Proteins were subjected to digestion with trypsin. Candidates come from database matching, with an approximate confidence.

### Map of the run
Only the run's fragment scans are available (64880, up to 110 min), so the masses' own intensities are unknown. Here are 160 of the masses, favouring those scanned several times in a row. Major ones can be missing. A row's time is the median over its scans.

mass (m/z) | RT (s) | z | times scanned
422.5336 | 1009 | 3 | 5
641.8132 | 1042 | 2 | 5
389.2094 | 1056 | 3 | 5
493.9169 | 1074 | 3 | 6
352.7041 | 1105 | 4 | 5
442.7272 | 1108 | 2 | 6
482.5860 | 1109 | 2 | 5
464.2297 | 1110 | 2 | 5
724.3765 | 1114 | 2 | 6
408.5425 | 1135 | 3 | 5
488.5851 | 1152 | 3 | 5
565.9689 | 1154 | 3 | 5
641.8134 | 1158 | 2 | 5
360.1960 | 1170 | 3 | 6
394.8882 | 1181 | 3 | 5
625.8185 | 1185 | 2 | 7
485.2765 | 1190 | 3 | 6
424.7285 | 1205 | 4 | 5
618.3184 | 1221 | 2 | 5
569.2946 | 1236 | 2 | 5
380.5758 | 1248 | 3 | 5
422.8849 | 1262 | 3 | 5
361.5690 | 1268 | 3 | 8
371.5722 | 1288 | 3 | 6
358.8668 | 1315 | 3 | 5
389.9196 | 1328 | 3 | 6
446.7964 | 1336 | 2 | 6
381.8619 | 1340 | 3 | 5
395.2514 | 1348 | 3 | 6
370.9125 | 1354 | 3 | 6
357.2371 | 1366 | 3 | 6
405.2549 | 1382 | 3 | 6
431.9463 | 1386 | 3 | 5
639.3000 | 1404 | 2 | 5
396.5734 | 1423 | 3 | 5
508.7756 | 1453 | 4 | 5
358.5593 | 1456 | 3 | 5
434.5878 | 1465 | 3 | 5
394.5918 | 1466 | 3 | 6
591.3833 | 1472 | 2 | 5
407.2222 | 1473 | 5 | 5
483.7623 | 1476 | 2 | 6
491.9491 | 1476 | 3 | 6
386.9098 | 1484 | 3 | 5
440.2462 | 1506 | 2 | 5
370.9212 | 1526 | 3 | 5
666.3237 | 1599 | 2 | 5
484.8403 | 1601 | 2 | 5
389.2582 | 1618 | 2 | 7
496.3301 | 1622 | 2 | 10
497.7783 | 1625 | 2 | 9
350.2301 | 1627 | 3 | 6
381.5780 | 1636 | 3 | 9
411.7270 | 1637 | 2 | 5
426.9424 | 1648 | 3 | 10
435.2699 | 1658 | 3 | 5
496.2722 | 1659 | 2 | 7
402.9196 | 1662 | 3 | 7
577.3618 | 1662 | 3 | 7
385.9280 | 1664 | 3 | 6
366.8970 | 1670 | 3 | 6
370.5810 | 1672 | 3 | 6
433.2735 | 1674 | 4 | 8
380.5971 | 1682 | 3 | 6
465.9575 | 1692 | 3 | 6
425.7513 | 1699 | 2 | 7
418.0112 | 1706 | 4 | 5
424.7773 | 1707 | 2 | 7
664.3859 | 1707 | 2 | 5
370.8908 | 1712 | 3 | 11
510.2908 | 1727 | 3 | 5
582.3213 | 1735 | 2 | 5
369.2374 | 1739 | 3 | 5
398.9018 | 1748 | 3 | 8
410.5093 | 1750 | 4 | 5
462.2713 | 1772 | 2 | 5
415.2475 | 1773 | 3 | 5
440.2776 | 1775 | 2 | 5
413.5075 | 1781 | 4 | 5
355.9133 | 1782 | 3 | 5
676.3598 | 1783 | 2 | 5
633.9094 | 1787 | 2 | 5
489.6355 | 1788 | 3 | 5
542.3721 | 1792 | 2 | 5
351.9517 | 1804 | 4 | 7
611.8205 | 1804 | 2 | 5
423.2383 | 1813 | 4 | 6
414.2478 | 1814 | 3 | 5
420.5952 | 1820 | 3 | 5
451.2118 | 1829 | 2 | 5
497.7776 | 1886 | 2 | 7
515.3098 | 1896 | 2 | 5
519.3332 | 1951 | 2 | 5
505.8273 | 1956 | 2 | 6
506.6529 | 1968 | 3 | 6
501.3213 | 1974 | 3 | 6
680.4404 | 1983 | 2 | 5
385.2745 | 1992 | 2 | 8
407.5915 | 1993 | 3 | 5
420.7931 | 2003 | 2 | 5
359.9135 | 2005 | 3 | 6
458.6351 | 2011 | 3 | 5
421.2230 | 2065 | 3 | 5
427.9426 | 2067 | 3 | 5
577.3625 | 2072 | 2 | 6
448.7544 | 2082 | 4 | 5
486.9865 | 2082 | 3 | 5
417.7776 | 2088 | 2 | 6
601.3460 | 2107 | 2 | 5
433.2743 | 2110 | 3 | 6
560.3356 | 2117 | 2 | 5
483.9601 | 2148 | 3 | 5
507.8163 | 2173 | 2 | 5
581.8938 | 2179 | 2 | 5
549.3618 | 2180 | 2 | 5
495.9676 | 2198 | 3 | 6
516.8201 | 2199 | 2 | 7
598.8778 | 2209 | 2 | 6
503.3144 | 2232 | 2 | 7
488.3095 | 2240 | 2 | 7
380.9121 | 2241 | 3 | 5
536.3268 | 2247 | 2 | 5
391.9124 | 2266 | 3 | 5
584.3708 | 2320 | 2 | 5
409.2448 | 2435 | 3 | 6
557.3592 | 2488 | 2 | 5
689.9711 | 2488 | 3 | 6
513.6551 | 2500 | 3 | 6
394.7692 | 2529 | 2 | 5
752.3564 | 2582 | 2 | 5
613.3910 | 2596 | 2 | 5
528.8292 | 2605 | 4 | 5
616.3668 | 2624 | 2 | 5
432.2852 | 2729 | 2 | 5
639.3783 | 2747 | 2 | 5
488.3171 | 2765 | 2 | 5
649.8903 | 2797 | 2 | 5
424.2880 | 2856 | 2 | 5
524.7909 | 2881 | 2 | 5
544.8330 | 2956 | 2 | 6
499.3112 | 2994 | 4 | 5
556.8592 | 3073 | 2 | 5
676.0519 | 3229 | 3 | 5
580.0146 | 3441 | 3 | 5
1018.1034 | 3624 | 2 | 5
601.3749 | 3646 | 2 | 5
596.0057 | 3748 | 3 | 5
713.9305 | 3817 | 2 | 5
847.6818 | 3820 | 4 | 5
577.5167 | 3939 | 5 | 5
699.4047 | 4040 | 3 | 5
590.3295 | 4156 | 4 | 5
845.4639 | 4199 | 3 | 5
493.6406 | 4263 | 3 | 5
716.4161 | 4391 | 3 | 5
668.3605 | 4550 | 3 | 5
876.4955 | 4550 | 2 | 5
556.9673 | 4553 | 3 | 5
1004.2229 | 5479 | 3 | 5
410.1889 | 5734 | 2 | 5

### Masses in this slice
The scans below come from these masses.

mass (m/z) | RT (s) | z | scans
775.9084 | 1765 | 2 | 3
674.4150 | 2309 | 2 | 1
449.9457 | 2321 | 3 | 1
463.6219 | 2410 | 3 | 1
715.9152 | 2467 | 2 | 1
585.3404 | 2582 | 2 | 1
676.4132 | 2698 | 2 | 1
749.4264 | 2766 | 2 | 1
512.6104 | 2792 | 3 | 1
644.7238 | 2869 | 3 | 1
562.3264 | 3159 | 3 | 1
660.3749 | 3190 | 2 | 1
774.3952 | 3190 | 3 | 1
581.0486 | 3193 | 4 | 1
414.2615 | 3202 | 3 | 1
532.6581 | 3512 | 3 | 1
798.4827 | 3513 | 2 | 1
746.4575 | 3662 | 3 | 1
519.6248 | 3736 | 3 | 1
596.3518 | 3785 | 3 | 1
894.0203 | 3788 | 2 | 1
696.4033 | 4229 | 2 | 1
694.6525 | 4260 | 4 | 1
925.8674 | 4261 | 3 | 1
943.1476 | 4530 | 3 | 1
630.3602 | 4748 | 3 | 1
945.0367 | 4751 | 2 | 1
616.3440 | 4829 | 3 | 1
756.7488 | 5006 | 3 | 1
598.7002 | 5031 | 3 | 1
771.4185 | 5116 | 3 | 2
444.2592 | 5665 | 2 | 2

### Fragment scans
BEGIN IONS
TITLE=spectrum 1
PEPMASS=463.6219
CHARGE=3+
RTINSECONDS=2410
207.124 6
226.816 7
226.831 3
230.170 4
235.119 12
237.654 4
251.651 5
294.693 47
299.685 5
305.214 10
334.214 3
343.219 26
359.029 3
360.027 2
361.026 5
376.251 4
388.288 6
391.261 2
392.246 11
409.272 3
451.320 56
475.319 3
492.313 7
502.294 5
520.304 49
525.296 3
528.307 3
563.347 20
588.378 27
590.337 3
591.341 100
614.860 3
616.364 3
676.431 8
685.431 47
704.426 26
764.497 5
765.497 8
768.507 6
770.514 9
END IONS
Top hit: [TMTpro]-SQAIPHK[TMTpro]
Reliability: firm, 98%
Runners-up: none found
Explained peaks: 207.124 PH-CO internal; 235.119 PH internal; 294.693 y2²⁺; 305.214 whole tag; 343.219 y3²⁺; 392.246 b1; 451.320 y1; 492.313 a2; 502.294 b2-H2O; 520.304 b2; 563.347 a3; 588.378 y2; 591.341 b3; 676.431 a4; 685.431 y3; 704.426 b4

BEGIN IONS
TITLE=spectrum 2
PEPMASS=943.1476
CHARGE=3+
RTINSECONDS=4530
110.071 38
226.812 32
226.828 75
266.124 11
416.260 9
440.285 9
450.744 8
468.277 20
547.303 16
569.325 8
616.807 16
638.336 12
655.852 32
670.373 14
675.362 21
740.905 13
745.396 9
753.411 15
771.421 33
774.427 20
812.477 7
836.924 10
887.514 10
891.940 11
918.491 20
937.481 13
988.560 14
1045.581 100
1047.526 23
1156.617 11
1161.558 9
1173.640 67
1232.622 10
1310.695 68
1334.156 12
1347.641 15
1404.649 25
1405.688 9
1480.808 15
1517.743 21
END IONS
Top hit: [TMTpro]-YTTTFENADGIHQGTLVQMAGLR
Reliability: firm, 99%
Runners-up: none found
Explained peaks: 110.071 H immonium; 266.124 HQ internal; 416.260 y4; 440.285 a1; 468.277 b1; 547.303 y5; 569.325 b2; 655.852 y12²⁺; 670.373 b3; 675.362 y6; 740.905 y14²⁺; 753.411 b4-H2O; 771.421 b4; 774.427 y7; 887.514 y8; 891.940 b13²⁺; 918.491 b5; 937.481 prec-NH3³⁺; 988.560 y9; 1045.581 y10; 1047.526 b6; 1156.617 y11-NH3; 1161.558 b7; 1173.640 y11; 1232.622 b8; 1310.695 y12; 1347.641 b9; 1404.649 b10; 1480.808 y14; 1517.743 b11

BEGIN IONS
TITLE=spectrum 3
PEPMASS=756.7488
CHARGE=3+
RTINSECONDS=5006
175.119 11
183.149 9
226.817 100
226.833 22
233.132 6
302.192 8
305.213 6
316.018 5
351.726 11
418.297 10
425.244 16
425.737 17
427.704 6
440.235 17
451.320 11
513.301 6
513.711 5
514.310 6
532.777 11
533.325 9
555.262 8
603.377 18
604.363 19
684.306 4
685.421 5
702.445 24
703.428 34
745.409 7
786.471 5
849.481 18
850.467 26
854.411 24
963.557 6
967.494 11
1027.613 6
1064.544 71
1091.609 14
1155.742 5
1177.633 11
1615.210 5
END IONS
Top hit: [TMTpro]-LN[Deamidated]AVM[Oxidation]IQIPIGLEDQHR
Reliability: good, 85%
Runners-up: [TMTpro]-LNAVM[Oxidation]IQ[Deamidated]IPIGLEDQHR - speculative, 10%
The fragments leave the site open.
Explained peaks (top candidate): 175.119 y1; 305.213 whole tag; 418.297 b1; 427.704 y7²⁺; 440.235 y3; 532.777 y9²⁺; 533.325 b2; 555.262 y4; 604.363 b3; 684.306 y5; 685.421 b4-H2O; 703.428 b4; 786.471 b5-CH4SO; 850.467 b5; 854.411 y7; 963.557 b6; 967.494 y8; 1027.613 b7-CH4SO; 1064.544 y9; 1091.609 b7; 1177.633 y10

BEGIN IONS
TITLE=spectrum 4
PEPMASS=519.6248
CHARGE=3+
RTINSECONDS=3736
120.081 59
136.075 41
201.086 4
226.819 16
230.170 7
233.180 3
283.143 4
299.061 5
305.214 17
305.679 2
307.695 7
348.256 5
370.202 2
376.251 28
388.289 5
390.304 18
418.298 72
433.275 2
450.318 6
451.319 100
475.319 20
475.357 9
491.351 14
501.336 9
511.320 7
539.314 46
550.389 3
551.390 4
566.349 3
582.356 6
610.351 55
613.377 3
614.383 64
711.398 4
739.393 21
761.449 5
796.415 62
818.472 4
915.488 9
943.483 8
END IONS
Top hit: [TMTpro]-AYAEGFYK[TMTpro]
Reliability: firm, 99%
Runners-up: none found
Explained peaks: 120.081 F immonium; 136.075 Y immonium; 201.086 AE internal; 305.214 whole tag; 307.695 y2²⁺; 348.256 a1; 376.251 b1; 451.319 y1; 511.320 a2; 539.314 b2; 582.356 a3; 610.351 b3; 614.383 y2; 711.398 a4; 739.393 b4; 761.449 y3; 796.415 b5; 818.472 y4; 915.488 a6; 943.483 b6

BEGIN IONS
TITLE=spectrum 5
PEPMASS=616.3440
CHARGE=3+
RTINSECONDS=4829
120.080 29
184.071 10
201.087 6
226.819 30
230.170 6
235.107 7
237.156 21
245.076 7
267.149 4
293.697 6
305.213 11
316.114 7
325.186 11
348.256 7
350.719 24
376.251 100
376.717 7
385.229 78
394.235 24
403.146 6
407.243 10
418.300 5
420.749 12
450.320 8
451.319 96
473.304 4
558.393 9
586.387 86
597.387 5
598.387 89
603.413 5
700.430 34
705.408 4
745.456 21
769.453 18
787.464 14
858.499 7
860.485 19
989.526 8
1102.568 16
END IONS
Top hit: [TMTpro]-APLNSAEDFFK[TMTpro]
Reliability: firm, 99%
Runners-up: none found
Explained peaks: 120.080 F immonium; 201.087 AE internal; 245.076 ED internal; 305.213 whole tag; 316.114 AED internal; 325.186 PLN internal; 348.256 a1; 376.251 b1; 403.146 SAED internal; 451.319 y1; 473.304 b2; 558.393 a3; 586.387 b3; 598.387 y2; 700.430 b4; 745.456 y3; 769.453 b5-H2O; 787.464 b5; 858.499 b6; 860.485 y4; 989.526 y5; 1102.568 b8

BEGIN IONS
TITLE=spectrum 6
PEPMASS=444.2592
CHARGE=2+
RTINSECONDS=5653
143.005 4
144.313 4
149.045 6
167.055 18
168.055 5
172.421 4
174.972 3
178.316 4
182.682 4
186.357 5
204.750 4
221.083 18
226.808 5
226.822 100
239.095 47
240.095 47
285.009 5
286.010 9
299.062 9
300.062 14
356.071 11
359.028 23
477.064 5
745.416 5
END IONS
Top hit: not identified

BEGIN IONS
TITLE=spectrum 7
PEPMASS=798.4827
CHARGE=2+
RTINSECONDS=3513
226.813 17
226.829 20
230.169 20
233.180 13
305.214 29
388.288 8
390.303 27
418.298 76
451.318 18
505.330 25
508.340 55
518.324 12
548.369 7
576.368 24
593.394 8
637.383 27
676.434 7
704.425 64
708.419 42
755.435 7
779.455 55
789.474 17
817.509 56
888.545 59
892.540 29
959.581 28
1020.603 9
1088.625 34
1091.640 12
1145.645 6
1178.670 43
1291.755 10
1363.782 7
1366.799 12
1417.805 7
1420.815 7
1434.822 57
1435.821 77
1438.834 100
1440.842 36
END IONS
Top hit: [TMTpro]-ISAQLAAEGK[TMTpro]
Reliability: firm, 99%
Runners-up: none found
Explained peaks: 305.214 whole tag; 390.303 a1; 418.298 b1; 451.318 y1; 505.330 b2; 508.340 y2; 548.369 a3; 576.368 b3; 637.383 y3; 676.434 a4; 704.425 b4; 708.419 y4; 779.455 y5; 789.474 prec-H2O²⁺; 817.509 b5; 888.545 b6; 892.540 y6; 959.581 b7; 1020.603 y7; 1088.625 b8; 1091.640 y8; 1145.645 b9; 1178.670 y9

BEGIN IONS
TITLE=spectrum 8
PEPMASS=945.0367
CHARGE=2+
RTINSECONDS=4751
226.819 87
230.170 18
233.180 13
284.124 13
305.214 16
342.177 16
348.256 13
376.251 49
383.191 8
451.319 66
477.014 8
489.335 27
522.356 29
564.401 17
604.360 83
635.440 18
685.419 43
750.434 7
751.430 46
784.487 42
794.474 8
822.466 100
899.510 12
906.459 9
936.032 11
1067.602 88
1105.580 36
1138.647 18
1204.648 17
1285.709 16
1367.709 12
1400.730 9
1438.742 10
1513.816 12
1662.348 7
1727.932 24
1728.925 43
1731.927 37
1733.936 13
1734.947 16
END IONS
Top hit: [TMTpro]-ALDFAPADVYAK[TMTpro]
Reliability: firm, 99%
Runners-up: none found
Explained peaks: 284.124 PAD internal; 305.214 whole tag; 348.256 a1; 376.251 b1; 383.191 PADV internal; 451.319 y1; 489.335 b2; 522.356 y2; 604.360 b3; 685.419 y3; 751.430 b4; 784.487 y4; 794.474 a5; 822.466 b5; 899.510 y5; 936.032 prec-H2O²⁺; 1067.602 y7; 1105.580 b8; 1138.647 y8; 1204.648 b9; 1285.709 y9; 1367.709 b10; 1400.730 y10; 1438.742 b11; 1513.816 y11

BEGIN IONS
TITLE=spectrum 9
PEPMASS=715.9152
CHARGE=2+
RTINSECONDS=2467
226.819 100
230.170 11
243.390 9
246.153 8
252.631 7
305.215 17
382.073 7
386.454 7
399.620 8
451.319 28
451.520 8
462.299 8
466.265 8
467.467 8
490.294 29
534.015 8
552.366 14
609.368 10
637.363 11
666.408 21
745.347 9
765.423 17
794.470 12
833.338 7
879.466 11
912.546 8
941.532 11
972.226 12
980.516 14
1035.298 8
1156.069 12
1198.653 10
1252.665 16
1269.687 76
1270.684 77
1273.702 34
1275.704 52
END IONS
Top hit: [TMTpro]-GQFQNTK[TMTpro]
Reliability: firm, 99%
Runners-up: none found
Explained peaks: 305.215 whole tag; 451.319 y1; 462.299 a2; 490.294 b2; 552.366 y2; 609.368 a3; 637.363 b3; 666.408 y3; 765.423 b4; 794.470 y4; 879.466 b5; 941.532 y5; 980.516 b6

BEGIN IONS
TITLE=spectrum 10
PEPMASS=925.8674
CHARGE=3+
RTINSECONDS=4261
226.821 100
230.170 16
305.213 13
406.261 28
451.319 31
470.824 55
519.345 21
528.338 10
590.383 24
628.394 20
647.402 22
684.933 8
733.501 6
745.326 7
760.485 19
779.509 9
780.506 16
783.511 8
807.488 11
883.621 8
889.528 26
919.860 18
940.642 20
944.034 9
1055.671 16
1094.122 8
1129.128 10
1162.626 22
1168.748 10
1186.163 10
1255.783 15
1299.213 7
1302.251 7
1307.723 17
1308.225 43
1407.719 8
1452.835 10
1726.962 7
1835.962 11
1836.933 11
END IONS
Top hit: [TMTpro]-TLAGLESADSGTISIDGK[TMTpro]K[TMTpro]
Reliability: firm, 99%
Runners-up: none found
Explained peaks: 305.213 whole tag; 406.261 b1; 451.319 y1; 470.824 y3²⁺; 519.345 b2; 528.338 y4²⁺; 590.383 b3; 628.394 y6²⁺; 647.402 b4; 684.933 y7²⁺; 760.485 b5; 807.488 y10²⁺; 883.621 y2; 889.528 b6; 919.860 prec-H2O³⁺; 940.642 y3; 944.034 y13²⁺; 1055.671 y4; 1129.128 y17²⁺; 1162.626 b9; 1168.748 y5; 1255.783 y6; 1407.719 b12; 1835.962 b16

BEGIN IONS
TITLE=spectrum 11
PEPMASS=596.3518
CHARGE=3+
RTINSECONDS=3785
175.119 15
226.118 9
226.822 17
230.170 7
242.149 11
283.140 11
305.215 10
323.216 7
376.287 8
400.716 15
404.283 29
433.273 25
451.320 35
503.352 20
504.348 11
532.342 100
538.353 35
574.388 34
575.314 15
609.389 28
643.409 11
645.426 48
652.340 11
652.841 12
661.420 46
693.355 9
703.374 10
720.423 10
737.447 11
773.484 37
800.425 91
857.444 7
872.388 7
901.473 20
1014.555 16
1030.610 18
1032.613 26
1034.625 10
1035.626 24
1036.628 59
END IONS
Top hit: [TMTpro]-GAVIQLTPQTEAVR
Reliability: firm, 99%
Runners-up: none found
Explained peaks: 175.119 y1; 226.118 PQ internal; 242.149 IQ internal; 305.215 whole tag; 400.716 y7²⁺; 433.273 b2; 504.348 a3; 532.342 b3; 575.314 y5; 645.426 b4; 703.374 y6; 773.484 b5; 800.425 y7; 901.473 y8; 1014.555 y9
Probably mixed in: [TMTpro]-VVASPGQGQQFEIQASK[TMTpro]/4 at m/z 596.34, with 451.320 y1; 503.352 b2; 538.353 y2; 574.388 b3; 609.389 y3; 661.420 b4; 737.447 y4

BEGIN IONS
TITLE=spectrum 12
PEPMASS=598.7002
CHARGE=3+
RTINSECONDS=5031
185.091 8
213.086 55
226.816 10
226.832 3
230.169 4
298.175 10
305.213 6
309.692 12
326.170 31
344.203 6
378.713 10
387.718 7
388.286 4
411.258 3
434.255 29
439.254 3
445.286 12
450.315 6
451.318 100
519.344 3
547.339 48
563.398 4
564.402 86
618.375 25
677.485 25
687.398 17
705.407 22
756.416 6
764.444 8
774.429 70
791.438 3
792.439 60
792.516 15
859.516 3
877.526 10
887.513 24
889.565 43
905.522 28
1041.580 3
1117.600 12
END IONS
Top hit: [TMTpro]-EIASSLPDILK[TMTpro]
Reliability: firm, 99%
Runners-up: none found
Explained peaks: 185.091 PD-CO internal; 213.086 PD internal; 298.175 SLP internal; 305.213 whole tag; 326.170 LPD internal; 434.255 b1; 439.254 LPDI internal; 445.286 y5²⁺; 451.318 y1; 519.344 a2; 547.339 b2; 564.402 y2; 618.375 b3; 677.485 y3; 687.398 b4-H2O; 705.407 b4; 764.444 a5; 774.429 b5-H2O; 792.439 b5; 792.516 y4; 877.526 a6; 887.513 b6-H2O; 889.565 y5; 905.522 b6; 1117.600 b8

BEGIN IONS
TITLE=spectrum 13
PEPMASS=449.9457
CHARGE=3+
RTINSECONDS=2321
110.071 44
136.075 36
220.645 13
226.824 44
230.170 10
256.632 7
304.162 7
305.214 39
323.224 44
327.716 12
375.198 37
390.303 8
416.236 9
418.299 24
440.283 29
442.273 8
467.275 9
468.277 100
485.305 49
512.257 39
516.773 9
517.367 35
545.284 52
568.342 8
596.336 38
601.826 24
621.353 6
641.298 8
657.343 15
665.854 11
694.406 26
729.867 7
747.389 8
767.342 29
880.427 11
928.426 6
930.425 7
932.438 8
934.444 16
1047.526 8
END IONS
Top hit: [TMTpro]-IVHGGEK[TMTpro]
Reliability: good, 90%
Runners-up: none found
Explained peaks: 110.071 H immonium; 305.214 whole tag; 327.716 b3²⁺; 390.303 a1; 416.236 y5²⁺; 418.299 b1; 517.367 b2; 694.406 y4

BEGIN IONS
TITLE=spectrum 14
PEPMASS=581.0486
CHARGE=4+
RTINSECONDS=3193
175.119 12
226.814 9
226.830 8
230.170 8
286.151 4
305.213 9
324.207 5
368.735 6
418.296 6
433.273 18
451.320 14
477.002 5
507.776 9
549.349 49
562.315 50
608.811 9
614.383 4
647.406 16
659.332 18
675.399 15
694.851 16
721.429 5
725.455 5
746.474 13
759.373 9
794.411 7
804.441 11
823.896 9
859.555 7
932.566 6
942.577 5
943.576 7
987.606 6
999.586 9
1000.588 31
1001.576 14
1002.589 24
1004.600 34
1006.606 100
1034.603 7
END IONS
Top hit: [TMTpro]-QQ[Deamidated]IEEATSDYDREK[TMTpro]
Reliability: good, 95%
Runners-up: none found
Explained peaks: 305.213 whole tag; 368.735 y3²⁺; 433.273 b1; 451.320 y1; 507.776 y5²⁺; 562.315 b2; 608.811 y7²⁺; 647.406 a3; 659.332 y8²⁺; 675.399 b3; 694.851 y9²⁺; 759.373 y10²⁺; 804.441 b4; 823.896 y11²⁺

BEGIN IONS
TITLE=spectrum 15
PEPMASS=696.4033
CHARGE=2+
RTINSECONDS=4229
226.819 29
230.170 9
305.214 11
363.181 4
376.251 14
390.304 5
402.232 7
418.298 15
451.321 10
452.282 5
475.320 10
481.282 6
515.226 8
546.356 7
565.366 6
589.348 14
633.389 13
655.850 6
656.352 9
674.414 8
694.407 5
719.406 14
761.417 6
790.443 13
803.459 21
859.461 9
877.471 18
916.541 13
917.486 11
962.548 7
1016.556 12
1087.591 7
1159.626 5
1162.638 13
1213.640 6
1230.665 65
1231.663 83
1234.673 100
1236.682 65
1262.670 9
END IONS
Top hit: [TMTpro]-AVAQELIGMR
Reliability: firm, 99%
Runners-up: none found
Explained peaks: 305.214 whole tag; 363.181 y3; 376.251 b1; 475.320 b2; 546.356 b3; 589.348 y5; 674.414 b4; 803.459 b5; 916.541 b6; 917.486 y8; 1016.556 y9

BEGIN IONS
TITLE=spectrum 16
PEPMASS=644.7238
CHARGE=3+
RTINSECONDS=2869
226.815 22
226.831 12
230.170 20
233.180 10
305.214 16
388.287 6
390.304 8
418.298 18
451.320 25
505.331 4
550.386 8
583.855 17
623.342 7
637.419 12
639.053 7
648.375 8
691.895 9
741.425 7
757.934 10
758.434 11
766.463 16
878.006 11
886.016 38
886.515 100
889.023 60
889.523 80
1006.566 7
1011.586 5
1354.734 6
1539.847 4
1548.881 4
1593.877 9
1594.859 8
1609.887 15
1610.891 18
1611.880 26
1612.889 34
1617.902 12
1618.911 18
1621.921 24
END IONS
Top hit: [TMTpro]-LSNK[TMTpro]DESVK[TMTpro]
Reliability: firm, 99%
Runners-up: none found
Explained peaks: 305.214 whole tag; 390.304 a1; 418.298 b1; 451.320 y1; 505.331 b2; 550.386 y2; 583.855 b5²⁺; 637.419 y3; 639.053 prec-NH3³⁺; 648.375 b6²⁺; 691.895 b7²⁺; 741.425 b8²⁺; 757.934 y8²⁺; 758.434 y8²⁺ M+1; 766.463 y4

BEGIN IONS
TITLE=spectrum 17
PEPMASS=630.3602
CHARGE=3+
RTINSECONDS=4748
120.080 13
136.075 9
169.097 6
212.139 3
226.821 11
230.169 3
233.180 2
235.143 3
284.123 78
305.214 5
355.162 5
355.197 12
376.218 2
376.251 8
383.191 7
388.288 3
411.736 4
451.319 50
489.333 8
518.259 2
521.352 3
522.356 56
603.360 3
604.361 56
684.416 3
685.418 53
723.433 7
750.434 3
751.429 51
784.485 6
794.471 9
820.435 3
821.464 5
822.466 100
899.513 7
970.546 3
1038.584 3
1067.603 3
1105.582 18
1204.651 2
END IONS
The same neutral mass as scan 8, at another charge and at about the same time. Shared peaks include that scan's b8, b9, y1, y2, y3, y4, y5 and y7.
Top hit: [TMTpro]-ALDFAPADVYAK[TMTpro]
Reliability: firm, 99%
Runners-up: none found
Explained peaks: 120.080 F immonium; 136.075 Y immonium; 169.097 AP internal; 284.123 PAD internal; 305.214 whole tag; 355.162 APAD internal; 376.251 b1; 383.191 PADV internal; 451.319 y1; 489.333 b2; 522.356 y2; 604.361 b3; 685.418 y3; 723.433 a4; 751.429 b4; 784.485 y4; 794.471 a5; 822.466 b5; 899.513 y5; 970.546 y6; 1067.603 y7; 1105.582 b8; 1204.651 b9

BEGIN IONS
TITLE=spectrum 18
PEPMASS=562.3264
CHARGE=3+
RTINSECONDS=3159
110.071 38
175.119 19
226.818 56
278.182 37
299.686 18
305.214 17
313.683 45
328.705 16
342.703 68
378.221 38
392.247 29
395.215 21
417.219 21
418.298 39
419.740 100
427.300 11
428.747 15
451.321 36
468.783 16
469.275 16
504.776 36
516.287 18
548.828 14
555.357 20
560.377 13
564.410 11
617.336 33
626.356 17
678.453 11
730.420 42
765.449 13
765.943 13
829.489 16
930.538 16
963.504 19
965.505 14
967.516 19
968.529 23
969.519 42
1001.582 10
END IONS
Top hit: [TMTpro]-IHEATVLTVGGQR
Reliability: firm, 99%
Runners-up: none found
Explained peaks: 110.071 H immonium; 175.119 y1; 278.182 b2²⁺; 305.214 whole tag; 342.703 b3²⁺; 378.221 b4²⁺; 417.219 y4; 418.298 b1; 419.740 b5-H2O²⁺; 428.747 b5²⁺; 469.275 b6-H2O²⁺; 516.287 y5; 555.357 b2; 617.336 y6; 730.420 y7; 829.489 y8; 930.538 y9; 1001.582 y10

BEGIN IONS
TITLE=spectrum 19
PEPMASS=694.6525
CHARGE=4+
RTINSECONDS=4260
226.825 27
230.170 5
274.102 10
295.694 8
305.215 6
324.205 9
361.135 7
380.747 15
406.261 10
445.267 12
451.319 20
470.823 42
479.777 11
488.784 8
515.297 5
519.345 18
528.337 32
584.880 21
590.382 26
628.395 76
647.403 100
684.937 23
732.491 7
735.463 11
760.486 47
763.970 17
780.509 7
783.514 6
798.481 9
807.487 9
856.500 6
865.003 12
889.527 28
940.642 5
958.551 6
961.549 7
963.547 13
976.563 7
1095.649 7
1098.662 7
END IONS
The same neutral mass as scan 10, at another charge and at about the same time. Recurring here: scan 10's b6, y1, y3, y3²⁺, y4²⁺, y6²⁺, y7²⁺ and y10²⁺.
Top hit: [TMTpro]-TLAGLESADSGTISIDGK[TMTpro]K[TMTpro]
Reliability: firm, 99%
Runners-up: none found
Explained peaks: 274.102 SAD internal; 305.215 whole tag; 361.135 SADS internal; 406.261 b1; 451.319 y1; 470.823 y3²⁺; 519.345 b2; 528.337 y4²⁺; 584.880 y5²⁺; 590.382 b3; 628.395 y6²⁺; 647.403 b4; 684.937 y7²⁺; 732.491 a5; 735.463 y8²⁺; 760.486 b5; 763.970 y9²⁺; 798.481 y10-H2O²⁺; 807.487 y10²⁺; 865.003 y11²⁺; 889.527 b6; 940.642 y3; 958.551 b7-H2O; 976.563 b7

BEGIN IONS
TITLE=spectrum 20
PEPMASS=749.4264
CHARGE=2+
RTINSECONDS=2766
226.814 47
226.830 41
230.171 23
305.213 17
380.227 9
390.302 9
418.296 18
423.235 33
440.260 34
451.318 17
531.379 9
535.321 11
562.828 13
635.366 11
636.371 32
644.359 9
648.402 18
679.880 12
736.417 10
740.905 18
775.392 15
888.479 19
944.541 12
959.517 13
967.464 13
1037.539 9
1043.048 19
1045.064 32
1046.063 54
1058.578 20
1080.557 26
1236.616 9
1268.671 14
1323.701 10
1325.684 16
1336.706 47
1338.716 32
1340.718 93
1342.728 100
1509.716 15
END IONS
Top hit: [TMTpro]-LLNNGQNPPAR
Reliability: fair, 70%
Runners-up: none found
Explained peaks: 305.213 whole tag; 390.302 a1; 418.296 b1; 423.235 y4-NH3; 440.260 y4; 531.379 b2; 740.905 prec-NH3²⁺; 944.541 b6; 967.464 y9; 1058.578 b7; 1080.557 y10

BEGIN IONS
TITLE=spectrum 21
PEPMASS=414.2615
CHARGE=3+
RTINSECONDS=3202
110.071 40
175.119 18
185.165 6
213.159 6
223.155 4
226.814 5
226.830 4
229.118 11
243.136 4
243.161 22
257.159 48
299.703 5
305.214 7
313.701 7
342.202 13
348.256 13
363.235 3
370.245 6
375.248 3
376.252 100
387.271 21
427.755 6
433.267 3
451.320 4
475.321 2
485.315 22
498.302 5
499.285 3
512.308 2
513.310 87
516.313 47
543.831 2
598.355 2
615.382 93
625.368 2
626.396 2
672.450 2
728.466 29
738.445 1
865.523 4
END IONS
Top hit: [TMTpro]-AHIVELVR
Reliability: firm, 99%
Runners-up: none found
Explained peaks: 110.071 H immonium; 175.119 y1; 185.165 IV-CO internal; 213.159 IV internal; 229.118 VE internal; 243.136 EL internal; 257.159 b2²⁺; 305.214 whole tag; 313.701 b3²⁺; 342.202 IVE internal; 348.256 a1; 363.235 b4²⁺; 370.245 y3-NH3; 376.252 b1; 387.271 y3; 427.755 b5²⁺; 433.267 y7²⁺; 485.315 a2; 498.302 y4-H2O; 499.285 y4-NH3; 513.310 b2; 516.313 y4; 598.355 y5-NH3; 615.382 y5; 626.396 b3; 728.466 y6; 865.523 y7

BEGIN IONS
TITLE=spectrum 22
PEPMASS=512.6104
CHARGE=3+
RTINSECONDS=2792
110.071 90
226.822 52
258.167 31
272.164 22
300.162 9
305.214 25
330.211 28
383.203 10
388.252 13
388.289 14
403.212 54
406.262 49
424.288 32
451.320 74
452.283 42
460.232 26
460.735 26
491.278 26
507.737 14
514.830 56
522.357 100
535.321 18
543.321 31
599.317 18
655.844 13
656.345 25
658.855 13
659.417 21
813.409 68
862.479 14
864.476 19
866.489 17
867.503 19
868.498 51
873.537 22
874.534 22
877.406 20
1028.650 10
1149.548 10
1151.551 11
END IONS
Top hit: [TMTpro]-FM[Oxidation]YDHAK[TMTpro]
Reliability: firm, 99%
Runners-up: none found
Explained peaks: 110.071 H immonium; 305.214 whole tag; 330.211 y3²⁺; 424.288 a1; 451.320 y1; 452.283 b1; 491.278 prec-CH4SO³⁺; 507.737 b5²⁺; 522.357 y2; 535.321 b2-CH4SO; 599.317 b2; 659.417 y3; 813.409 b4-CH4SO; 877.406 b4

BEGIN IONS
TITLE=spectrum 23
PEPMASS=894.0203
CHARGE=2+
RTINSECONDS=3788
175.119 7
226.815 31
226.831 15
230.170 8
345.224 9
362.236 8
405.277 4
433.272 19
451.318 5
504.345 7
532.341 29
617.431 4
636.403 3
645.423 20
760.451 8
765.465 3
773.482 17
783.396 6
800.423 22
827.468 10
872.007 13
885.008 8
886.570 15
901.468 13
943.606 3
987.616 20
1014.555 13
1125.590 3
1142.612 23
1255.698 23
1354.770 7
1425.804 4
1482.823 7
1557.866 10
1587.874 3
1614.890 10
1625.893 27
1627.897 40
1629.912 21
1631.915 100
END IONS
The same neutral mass as scan 11, in a different charge state and at about the same time. Shared peaks include scan 11's b2, b3, b4, b5, y1, y7, y8 and y9.
Top hit: [TMTpro]-GAVIQLTPQTEAVR
Reliability: firm, 99%
Runners-up: none found
Explained peaks: 175.119 y1; 345.224 y3; 362.236 b1; 405.277 a2; 433.272 b2; 504.345 a3; 532.341 b3; 617.431 a4; 645.423 b4; 773.482 b5; 783.396 y7-NH3; 800.423 y7; 885.008 prec-H2O²⁺; 886.570 b6; 901.468 y8; 987.616 b7; 1014.555 y9; 1125.590 y10-NH3; 1142.612 y10; 1255.698 y11; 1354.770 y12; 1425.804 y13

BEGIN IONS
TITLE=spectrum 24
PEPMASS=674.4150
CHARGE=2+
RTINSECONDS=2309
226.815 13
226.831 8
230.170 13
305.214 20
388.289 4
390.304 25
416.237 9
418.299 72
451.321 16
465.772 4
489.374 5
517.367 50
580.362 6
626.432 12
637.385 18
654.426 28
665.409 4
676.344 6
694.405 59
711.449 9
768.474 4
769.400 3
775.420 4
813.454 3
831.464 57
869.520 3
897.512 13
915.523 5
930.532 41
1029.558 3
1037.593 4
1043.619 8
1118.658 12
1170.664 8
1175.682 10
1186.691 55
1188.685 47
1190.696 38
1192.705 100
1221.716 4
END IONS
Same neutral mass as scan 13, in a different charge state and at about the same time. Recurring here: that scan's b1, b2, y4 and y5²⁺.
Top hit: [TMTpro]-IVHGGEK[TMTpro]
Reliability: firm, 99%
Runners-up: none found
Explained peaks: 305.214 whole tag; 390.304 a1; 416.237 y5²⁺; 418.299 b1; 451.321 y1; 465.772 y6²⁺; 489.374 a2; 517.367 b2; 580.362 y2; 626.432 a3; 637.385 y3; 654.426 b3; 665.409 prec-H2O²⁺; 694.405 y4; 711.449 b4; 768.474 b5; 813.454 y5-H2O; 831.464 y5; 869.520 a6; 897.512 b6; 930.532 y6

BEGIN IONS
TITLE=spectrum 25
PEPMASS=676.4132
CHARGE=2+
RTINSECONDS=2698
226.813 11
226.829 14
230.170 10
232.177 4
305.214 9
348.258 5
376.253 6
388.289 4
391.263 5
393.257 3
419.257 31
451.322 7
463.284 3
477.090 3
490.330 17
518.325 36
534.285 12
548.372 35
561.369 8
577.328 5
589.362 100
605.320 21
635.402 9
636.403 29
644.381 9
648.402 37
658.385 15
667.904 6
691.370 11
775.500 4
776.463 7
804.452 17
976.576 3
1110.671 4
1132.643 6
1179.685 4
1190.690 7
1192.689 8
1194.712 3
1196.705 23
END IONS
Top hit: [TMTpro]-ASNGGLPK[TMTpro]
Reliability: firm, 99%
Runners-up: none found
Explained peaks: 305.214 whole tag; 348.258 a1; 376.253 b1; 451.322 y1; 463.284 b2; 548.372 y2; 577.328 b3; 667.904 prec-NH3²⁺; 691.370 b5; 775.500 y5; 776.463 a6; 804.452 b6; 976.576 y7

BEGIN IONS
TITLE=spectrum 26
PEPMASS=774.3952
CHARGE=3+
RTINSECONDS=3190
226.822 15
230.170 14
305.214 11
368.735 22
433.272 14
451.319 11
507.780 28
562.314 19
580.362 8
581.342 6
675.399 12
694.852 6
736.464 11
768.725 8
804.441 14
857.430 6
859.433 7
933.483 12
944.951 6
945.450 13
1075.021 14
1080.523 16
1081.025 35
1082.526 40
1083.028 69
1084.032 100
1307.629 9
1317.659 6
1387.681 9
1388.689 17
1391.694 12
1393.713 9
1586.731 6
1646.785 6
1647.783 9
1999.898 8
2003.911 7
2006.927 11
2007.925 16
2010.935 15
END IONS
The same neutral mass as scan 14, at another charge and at about the same time. Recurring here: scan 14's b1, b2, b3, b4, y1, y3²⁺, y5²⁺ and y9²⁺.
Top hit: [TMTpro]-QQ[Deamidated]IEEATSDYDREK[TMTpro]
Reliability: firm, 98%
Runners-up: none found
Explained peaks: 305.214 whole tag; 368.735 y3²⁺; 433.272 b1; 451.319 y1; 507.780 y5²⁺; 562.314 b2; 580.362 y2; 675.399 b3; 694.852 y9²⁺; 736.464 y3; 768.725 prec-NH3³⁺; 804.441 b4; 933.483 b5; 944.951 y13²⁺; 945.450 y13²⁺ M+1; 1307.629 b9; 1317.659 y8; 1388.689 y9; 1646.785 y11; 1647.783 y11 M+1

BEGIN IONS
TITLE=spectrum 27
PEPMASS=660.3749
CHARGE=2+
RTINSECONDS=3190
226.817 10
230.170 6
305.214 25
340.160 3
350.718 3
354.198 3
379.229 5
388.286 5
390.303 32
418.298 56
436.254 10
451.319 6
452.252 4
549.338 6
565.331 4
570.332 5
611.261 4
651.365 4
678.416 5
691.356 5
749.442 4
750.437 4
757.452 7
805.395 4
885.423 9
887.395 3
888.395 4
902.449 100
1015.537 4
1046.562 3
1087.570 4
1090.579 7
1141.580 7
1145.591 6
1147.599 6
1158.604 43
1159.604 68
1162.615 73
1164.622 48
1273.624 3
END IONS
Top hit: [TMTpro]-IPNAGMGTVR
Reliability: firm, 99%
Runners-up: none found
Explained peaks: 305.214 whole tag; 340.160 PNAG internal; 390.303 a1; 418.298 b1; 651.365 prec-H2O²⁺; 691.356 y7; 757.452 b5; 805.395 y8; 885.423 y9-NH3; 902.449 y9; 1046.562 b8

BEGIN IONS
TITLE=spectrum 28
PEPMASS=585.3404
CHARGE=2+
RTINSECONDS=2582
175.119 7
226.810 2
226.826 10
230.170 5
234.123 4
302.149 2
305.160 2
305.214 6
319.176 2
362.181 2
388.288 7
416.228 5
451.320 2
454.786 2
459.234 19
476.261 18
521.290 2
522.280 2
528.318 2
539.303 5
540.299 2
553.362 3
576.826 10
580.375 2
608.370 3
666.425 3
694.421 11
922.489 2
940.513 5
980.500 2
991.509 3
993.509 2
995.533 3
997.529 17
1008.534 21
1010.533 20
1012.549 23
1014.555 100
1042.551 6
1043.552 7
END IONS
Top hit: NFK[TMTpro]PGFR
Reliability: firm, 98%
Runners-up: none found
Explained peaks: 175.119 y1; 234.123 a2; 302.149 PGF internal; 305.160 y2-NH3; 305.214 whole tag; 362.181 y3-NH3; 454.786 y5²⁺; 459.234 y4-NH3; 476.261 y4; 528.318 y6²⁺; 576.826 prec-NH3²⁺; 666.425 a3; 694.421 b3

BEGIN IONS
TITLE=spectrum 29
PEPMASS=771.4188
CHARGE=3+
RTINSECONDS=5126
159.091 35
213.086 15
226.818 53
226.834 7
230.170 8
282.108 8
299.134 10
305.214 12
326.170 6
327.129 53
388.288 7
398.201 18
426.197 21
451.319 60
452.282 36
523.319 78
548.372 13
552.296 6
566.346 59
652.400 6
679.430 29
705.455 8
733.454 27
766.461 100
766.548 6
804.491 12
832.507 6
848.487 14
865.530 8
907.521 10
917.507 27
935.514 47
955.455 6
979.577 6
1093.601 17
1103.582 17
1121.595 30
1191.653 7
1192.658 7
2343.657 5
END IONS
Top hit: [TMTpro]-FAPLN[Deamidated]SWPDNVSLDK[TMTpro]
Reliability: firm, 99%
Runners-up: none found
Explained peaks: 159.091 W immonium; 213.086 PD internal; 305.214 whole tag; 326.170 PLN[Deamidated] internal; 327.129 PDN internal; 426.197 PDNV internal; 451.319 y1; 452.282 b1; 523.319 b2; 566.346 y2; 679.430 y3; 733.454 b4; 766.461 y4; 848.487 b5; 865.530 y5; 907.521 a6; 917.507 b6-H2O; 935.514 b6; 979.577 y6; 1093.601 a7; 1103.582 b7-H2O; 1121.595 b7; 1191.653 y8; 1192.658 y8 M+1

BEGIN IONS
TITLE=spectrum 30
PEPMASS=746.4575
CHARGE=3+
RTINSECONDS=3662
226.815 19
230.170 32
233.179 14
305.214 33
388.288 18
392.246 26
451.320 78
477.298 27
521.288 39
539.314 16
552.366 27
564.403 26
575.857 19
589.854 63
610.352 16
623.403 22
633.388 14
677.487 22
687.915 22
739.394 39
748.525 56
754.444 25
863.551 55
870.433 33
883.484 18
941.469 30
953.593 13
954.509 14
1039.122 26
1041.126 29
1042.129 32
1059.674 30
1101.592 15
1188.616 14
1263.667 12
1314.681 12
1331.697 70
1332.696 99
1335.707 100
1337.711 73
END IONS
Top hit: [TMTpro]-TDK[TMTpro]PQPVN[Deamidated]ALLK[TMTpro]
Reliability: firm, 99%
Runners-up: none found
Explained peaks: 305.214 whole tag; 451.320 y1; 477.298 b3²⁺; 521.288 b2; 564.403 y2; 589.854 b5²⁺; 677.487 y3; 687.915 b7²⁺; 748.525 y4; 863.551 y5; 953.593 b3; 1059.674 y7

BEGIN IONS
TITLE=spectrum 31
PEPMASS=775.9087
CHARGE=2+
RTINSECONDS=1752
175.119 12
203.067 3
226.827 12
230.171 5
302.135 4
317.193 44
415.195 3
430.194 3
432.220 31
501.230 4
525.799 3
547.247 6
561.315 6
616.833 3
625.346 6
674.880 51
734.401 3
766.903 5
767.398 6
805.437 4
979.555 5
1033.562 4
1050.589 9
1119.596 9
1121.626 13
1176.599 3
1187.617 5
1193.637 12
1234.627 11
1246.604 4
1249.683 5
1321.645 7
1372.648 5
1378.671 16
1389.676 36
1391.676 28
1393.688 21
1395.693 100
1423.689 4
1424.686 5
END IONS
Top hit: SDVQAAK[TMTpro]DDAAR
Reliability: firm, 99%
Runners-up: none found
Explained peaks: 175.119 y1; 203.067 b2; 302.135 b3; 317.193 y3; 415.195 y4-NH3; 430.194 b4; 432.220 y4; 501.230 b5; 525.799 y7²⁺; 547.247 y5; 561.315 y8²⁺; 616.833 y9-NH3²⁺; 625.346 y9²⁺; 674.880 y10²⁺; 734.401 AK[TMTpro]DD internal; 766.903 prec-H2O²⁺; 767.398 prec-NH3²⁺; 979.555 y6; 1033.562 y7-NH3; 1050.589 y7; 1119.596 b8; 1121.626 y8; 1234.627 b9; 1249.683 y9

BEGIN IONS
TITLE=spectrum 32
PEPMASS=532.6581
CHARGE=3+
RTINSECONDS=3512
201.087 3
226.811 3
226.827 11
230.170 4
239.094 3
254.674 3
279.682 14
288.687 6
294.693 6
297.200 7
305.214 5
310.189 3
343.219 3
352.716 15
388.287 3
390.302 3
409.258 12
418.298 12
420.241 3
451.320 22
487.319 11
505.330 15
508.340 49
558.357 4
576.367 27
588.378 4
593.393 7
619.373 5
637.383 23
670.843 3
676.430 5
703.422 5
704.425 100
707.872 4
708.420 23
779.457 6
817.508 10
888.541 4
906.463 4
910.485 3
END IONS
Same neutral mass as scan 7, in a different charge state and at about the same time. The peaks in common include scan 7's b4, b5, b6, y1, y2, y3, y4 and y5.
Top hit: [TMTpro]-ISAQLAAEGK[TMTpro]
Reliability: firm, 99%
Runners-up: none found
Explained peaks: 201.087 AE internal; 254.674 y2²⁺; 305.214 whole tag; 310.189 y3-H2O²⁺; 390.302 a1; 418.298 b1; 451.320 y1; 487.319 b2-H2O; 505.330 b2; 508.340 y2; 558.357 b3-H2O; 576.367 b3; 619.373 y3-H2O; 637.383 y3; 676.430 a4; 704.425 b4; 708.420 y4; 779.457 y5; 817.508 b5; 888.541 b6

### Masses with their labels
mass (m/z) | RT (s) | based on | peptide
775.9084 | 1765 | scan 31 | SDVQAAK[TMTpro]DDAAR
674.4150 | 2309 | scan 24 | [TMTpro]-IVHGGEK[TMTpro]
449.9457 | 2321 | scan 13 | [TMTpro]-IVHGGEK[TMTpro]
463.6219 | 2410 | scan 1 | [TMTpro]-SQAIPHK[TMTpro]
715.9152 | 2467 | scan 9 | [TMTpro]-GQFQNTK[TMTpro]
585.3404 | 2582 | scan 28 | NFK[TMTpro]PGFR
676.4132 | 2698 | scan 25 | [TMTpro]-ASNGGLPK[TMTpro]
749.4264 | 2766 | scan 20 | [TMTpro]-LLNNGQNPPAR (uncertain)
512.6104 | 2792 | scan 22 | [TMTpro]-FM[Oxidation]YDHAK[TMTpro]
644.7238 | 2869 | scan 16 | [TMTpro]-LSNK[TMTpro]DESVK[TMTpro]
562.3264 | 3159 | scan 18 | [TMTpro]-IHEATVLTVGGQR
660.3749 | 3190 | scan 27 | [TMTpro]-IPNAGMGTVR
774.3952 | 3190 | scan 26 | [TMTpro]-QQ[Deamidated]IEEATSDYDREK[TMTpro]
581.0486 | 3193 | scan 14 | [TMTpro]-QQ[Deamidated]IEEATSDYDREK[TMTpro]
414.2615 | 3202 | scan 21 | [TMTpro]-AHIVELVR
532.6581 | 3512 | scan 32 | [TMTpro]-ISAQLAAEGK[TMTpro]
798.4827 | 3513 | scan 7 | [TMTpro]-ISAQLAAEGK[TMTpro]
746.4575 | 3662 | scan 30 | [TMTpro]-TDK[TMTpro]PQPVN[Deamidated]ALLK[TMTpro]
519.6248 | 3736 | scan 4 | [TMTpro]-AYAEGFYK[TMTpro]
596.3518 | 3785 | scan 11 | [TMTpro]-GAVIQLTPQTEAVR
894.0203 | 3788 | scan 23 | [TMTpro]-GAVIQLTPQTEAVR
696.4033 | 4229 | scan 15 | [TMTpro]-AVAQELIGMR
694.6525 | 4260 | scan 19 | [TMTpro]-TLAGLESADSGTISIDGK[TMTpro]K[TMTpro]
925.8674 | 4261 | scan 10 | [TMTpro]-TLAGLESADSGTISIDGK[TMTpro]K[TMTpro]
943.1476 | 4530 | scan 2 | [TMTpro]-YTTTFENADGIHQGTLVQMAGLR
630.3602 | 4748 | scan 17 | [TMTpro]-ALDFAPADVYAK[TMTpro]
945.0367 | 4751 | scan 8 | [TMTpro]-ALDFAPADVYAK[TMTpro]
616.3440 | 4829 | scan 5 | [TMTpro]-APLNSAEDFFK[TMTpro]
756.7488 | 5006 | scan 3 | [TMTpro]-LN[Deamidated]AVM[Oxidation]IQIPIGLEDQHR (site uncertain)
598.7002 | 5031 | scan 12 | [TMTpro]-EIASSLPDILK[TMTpro]
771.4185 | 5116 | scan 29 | [TMTpro]-FAPLN[Deamidated]SWPDNVSLDK[TMTpro]
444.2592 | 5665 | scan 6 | no label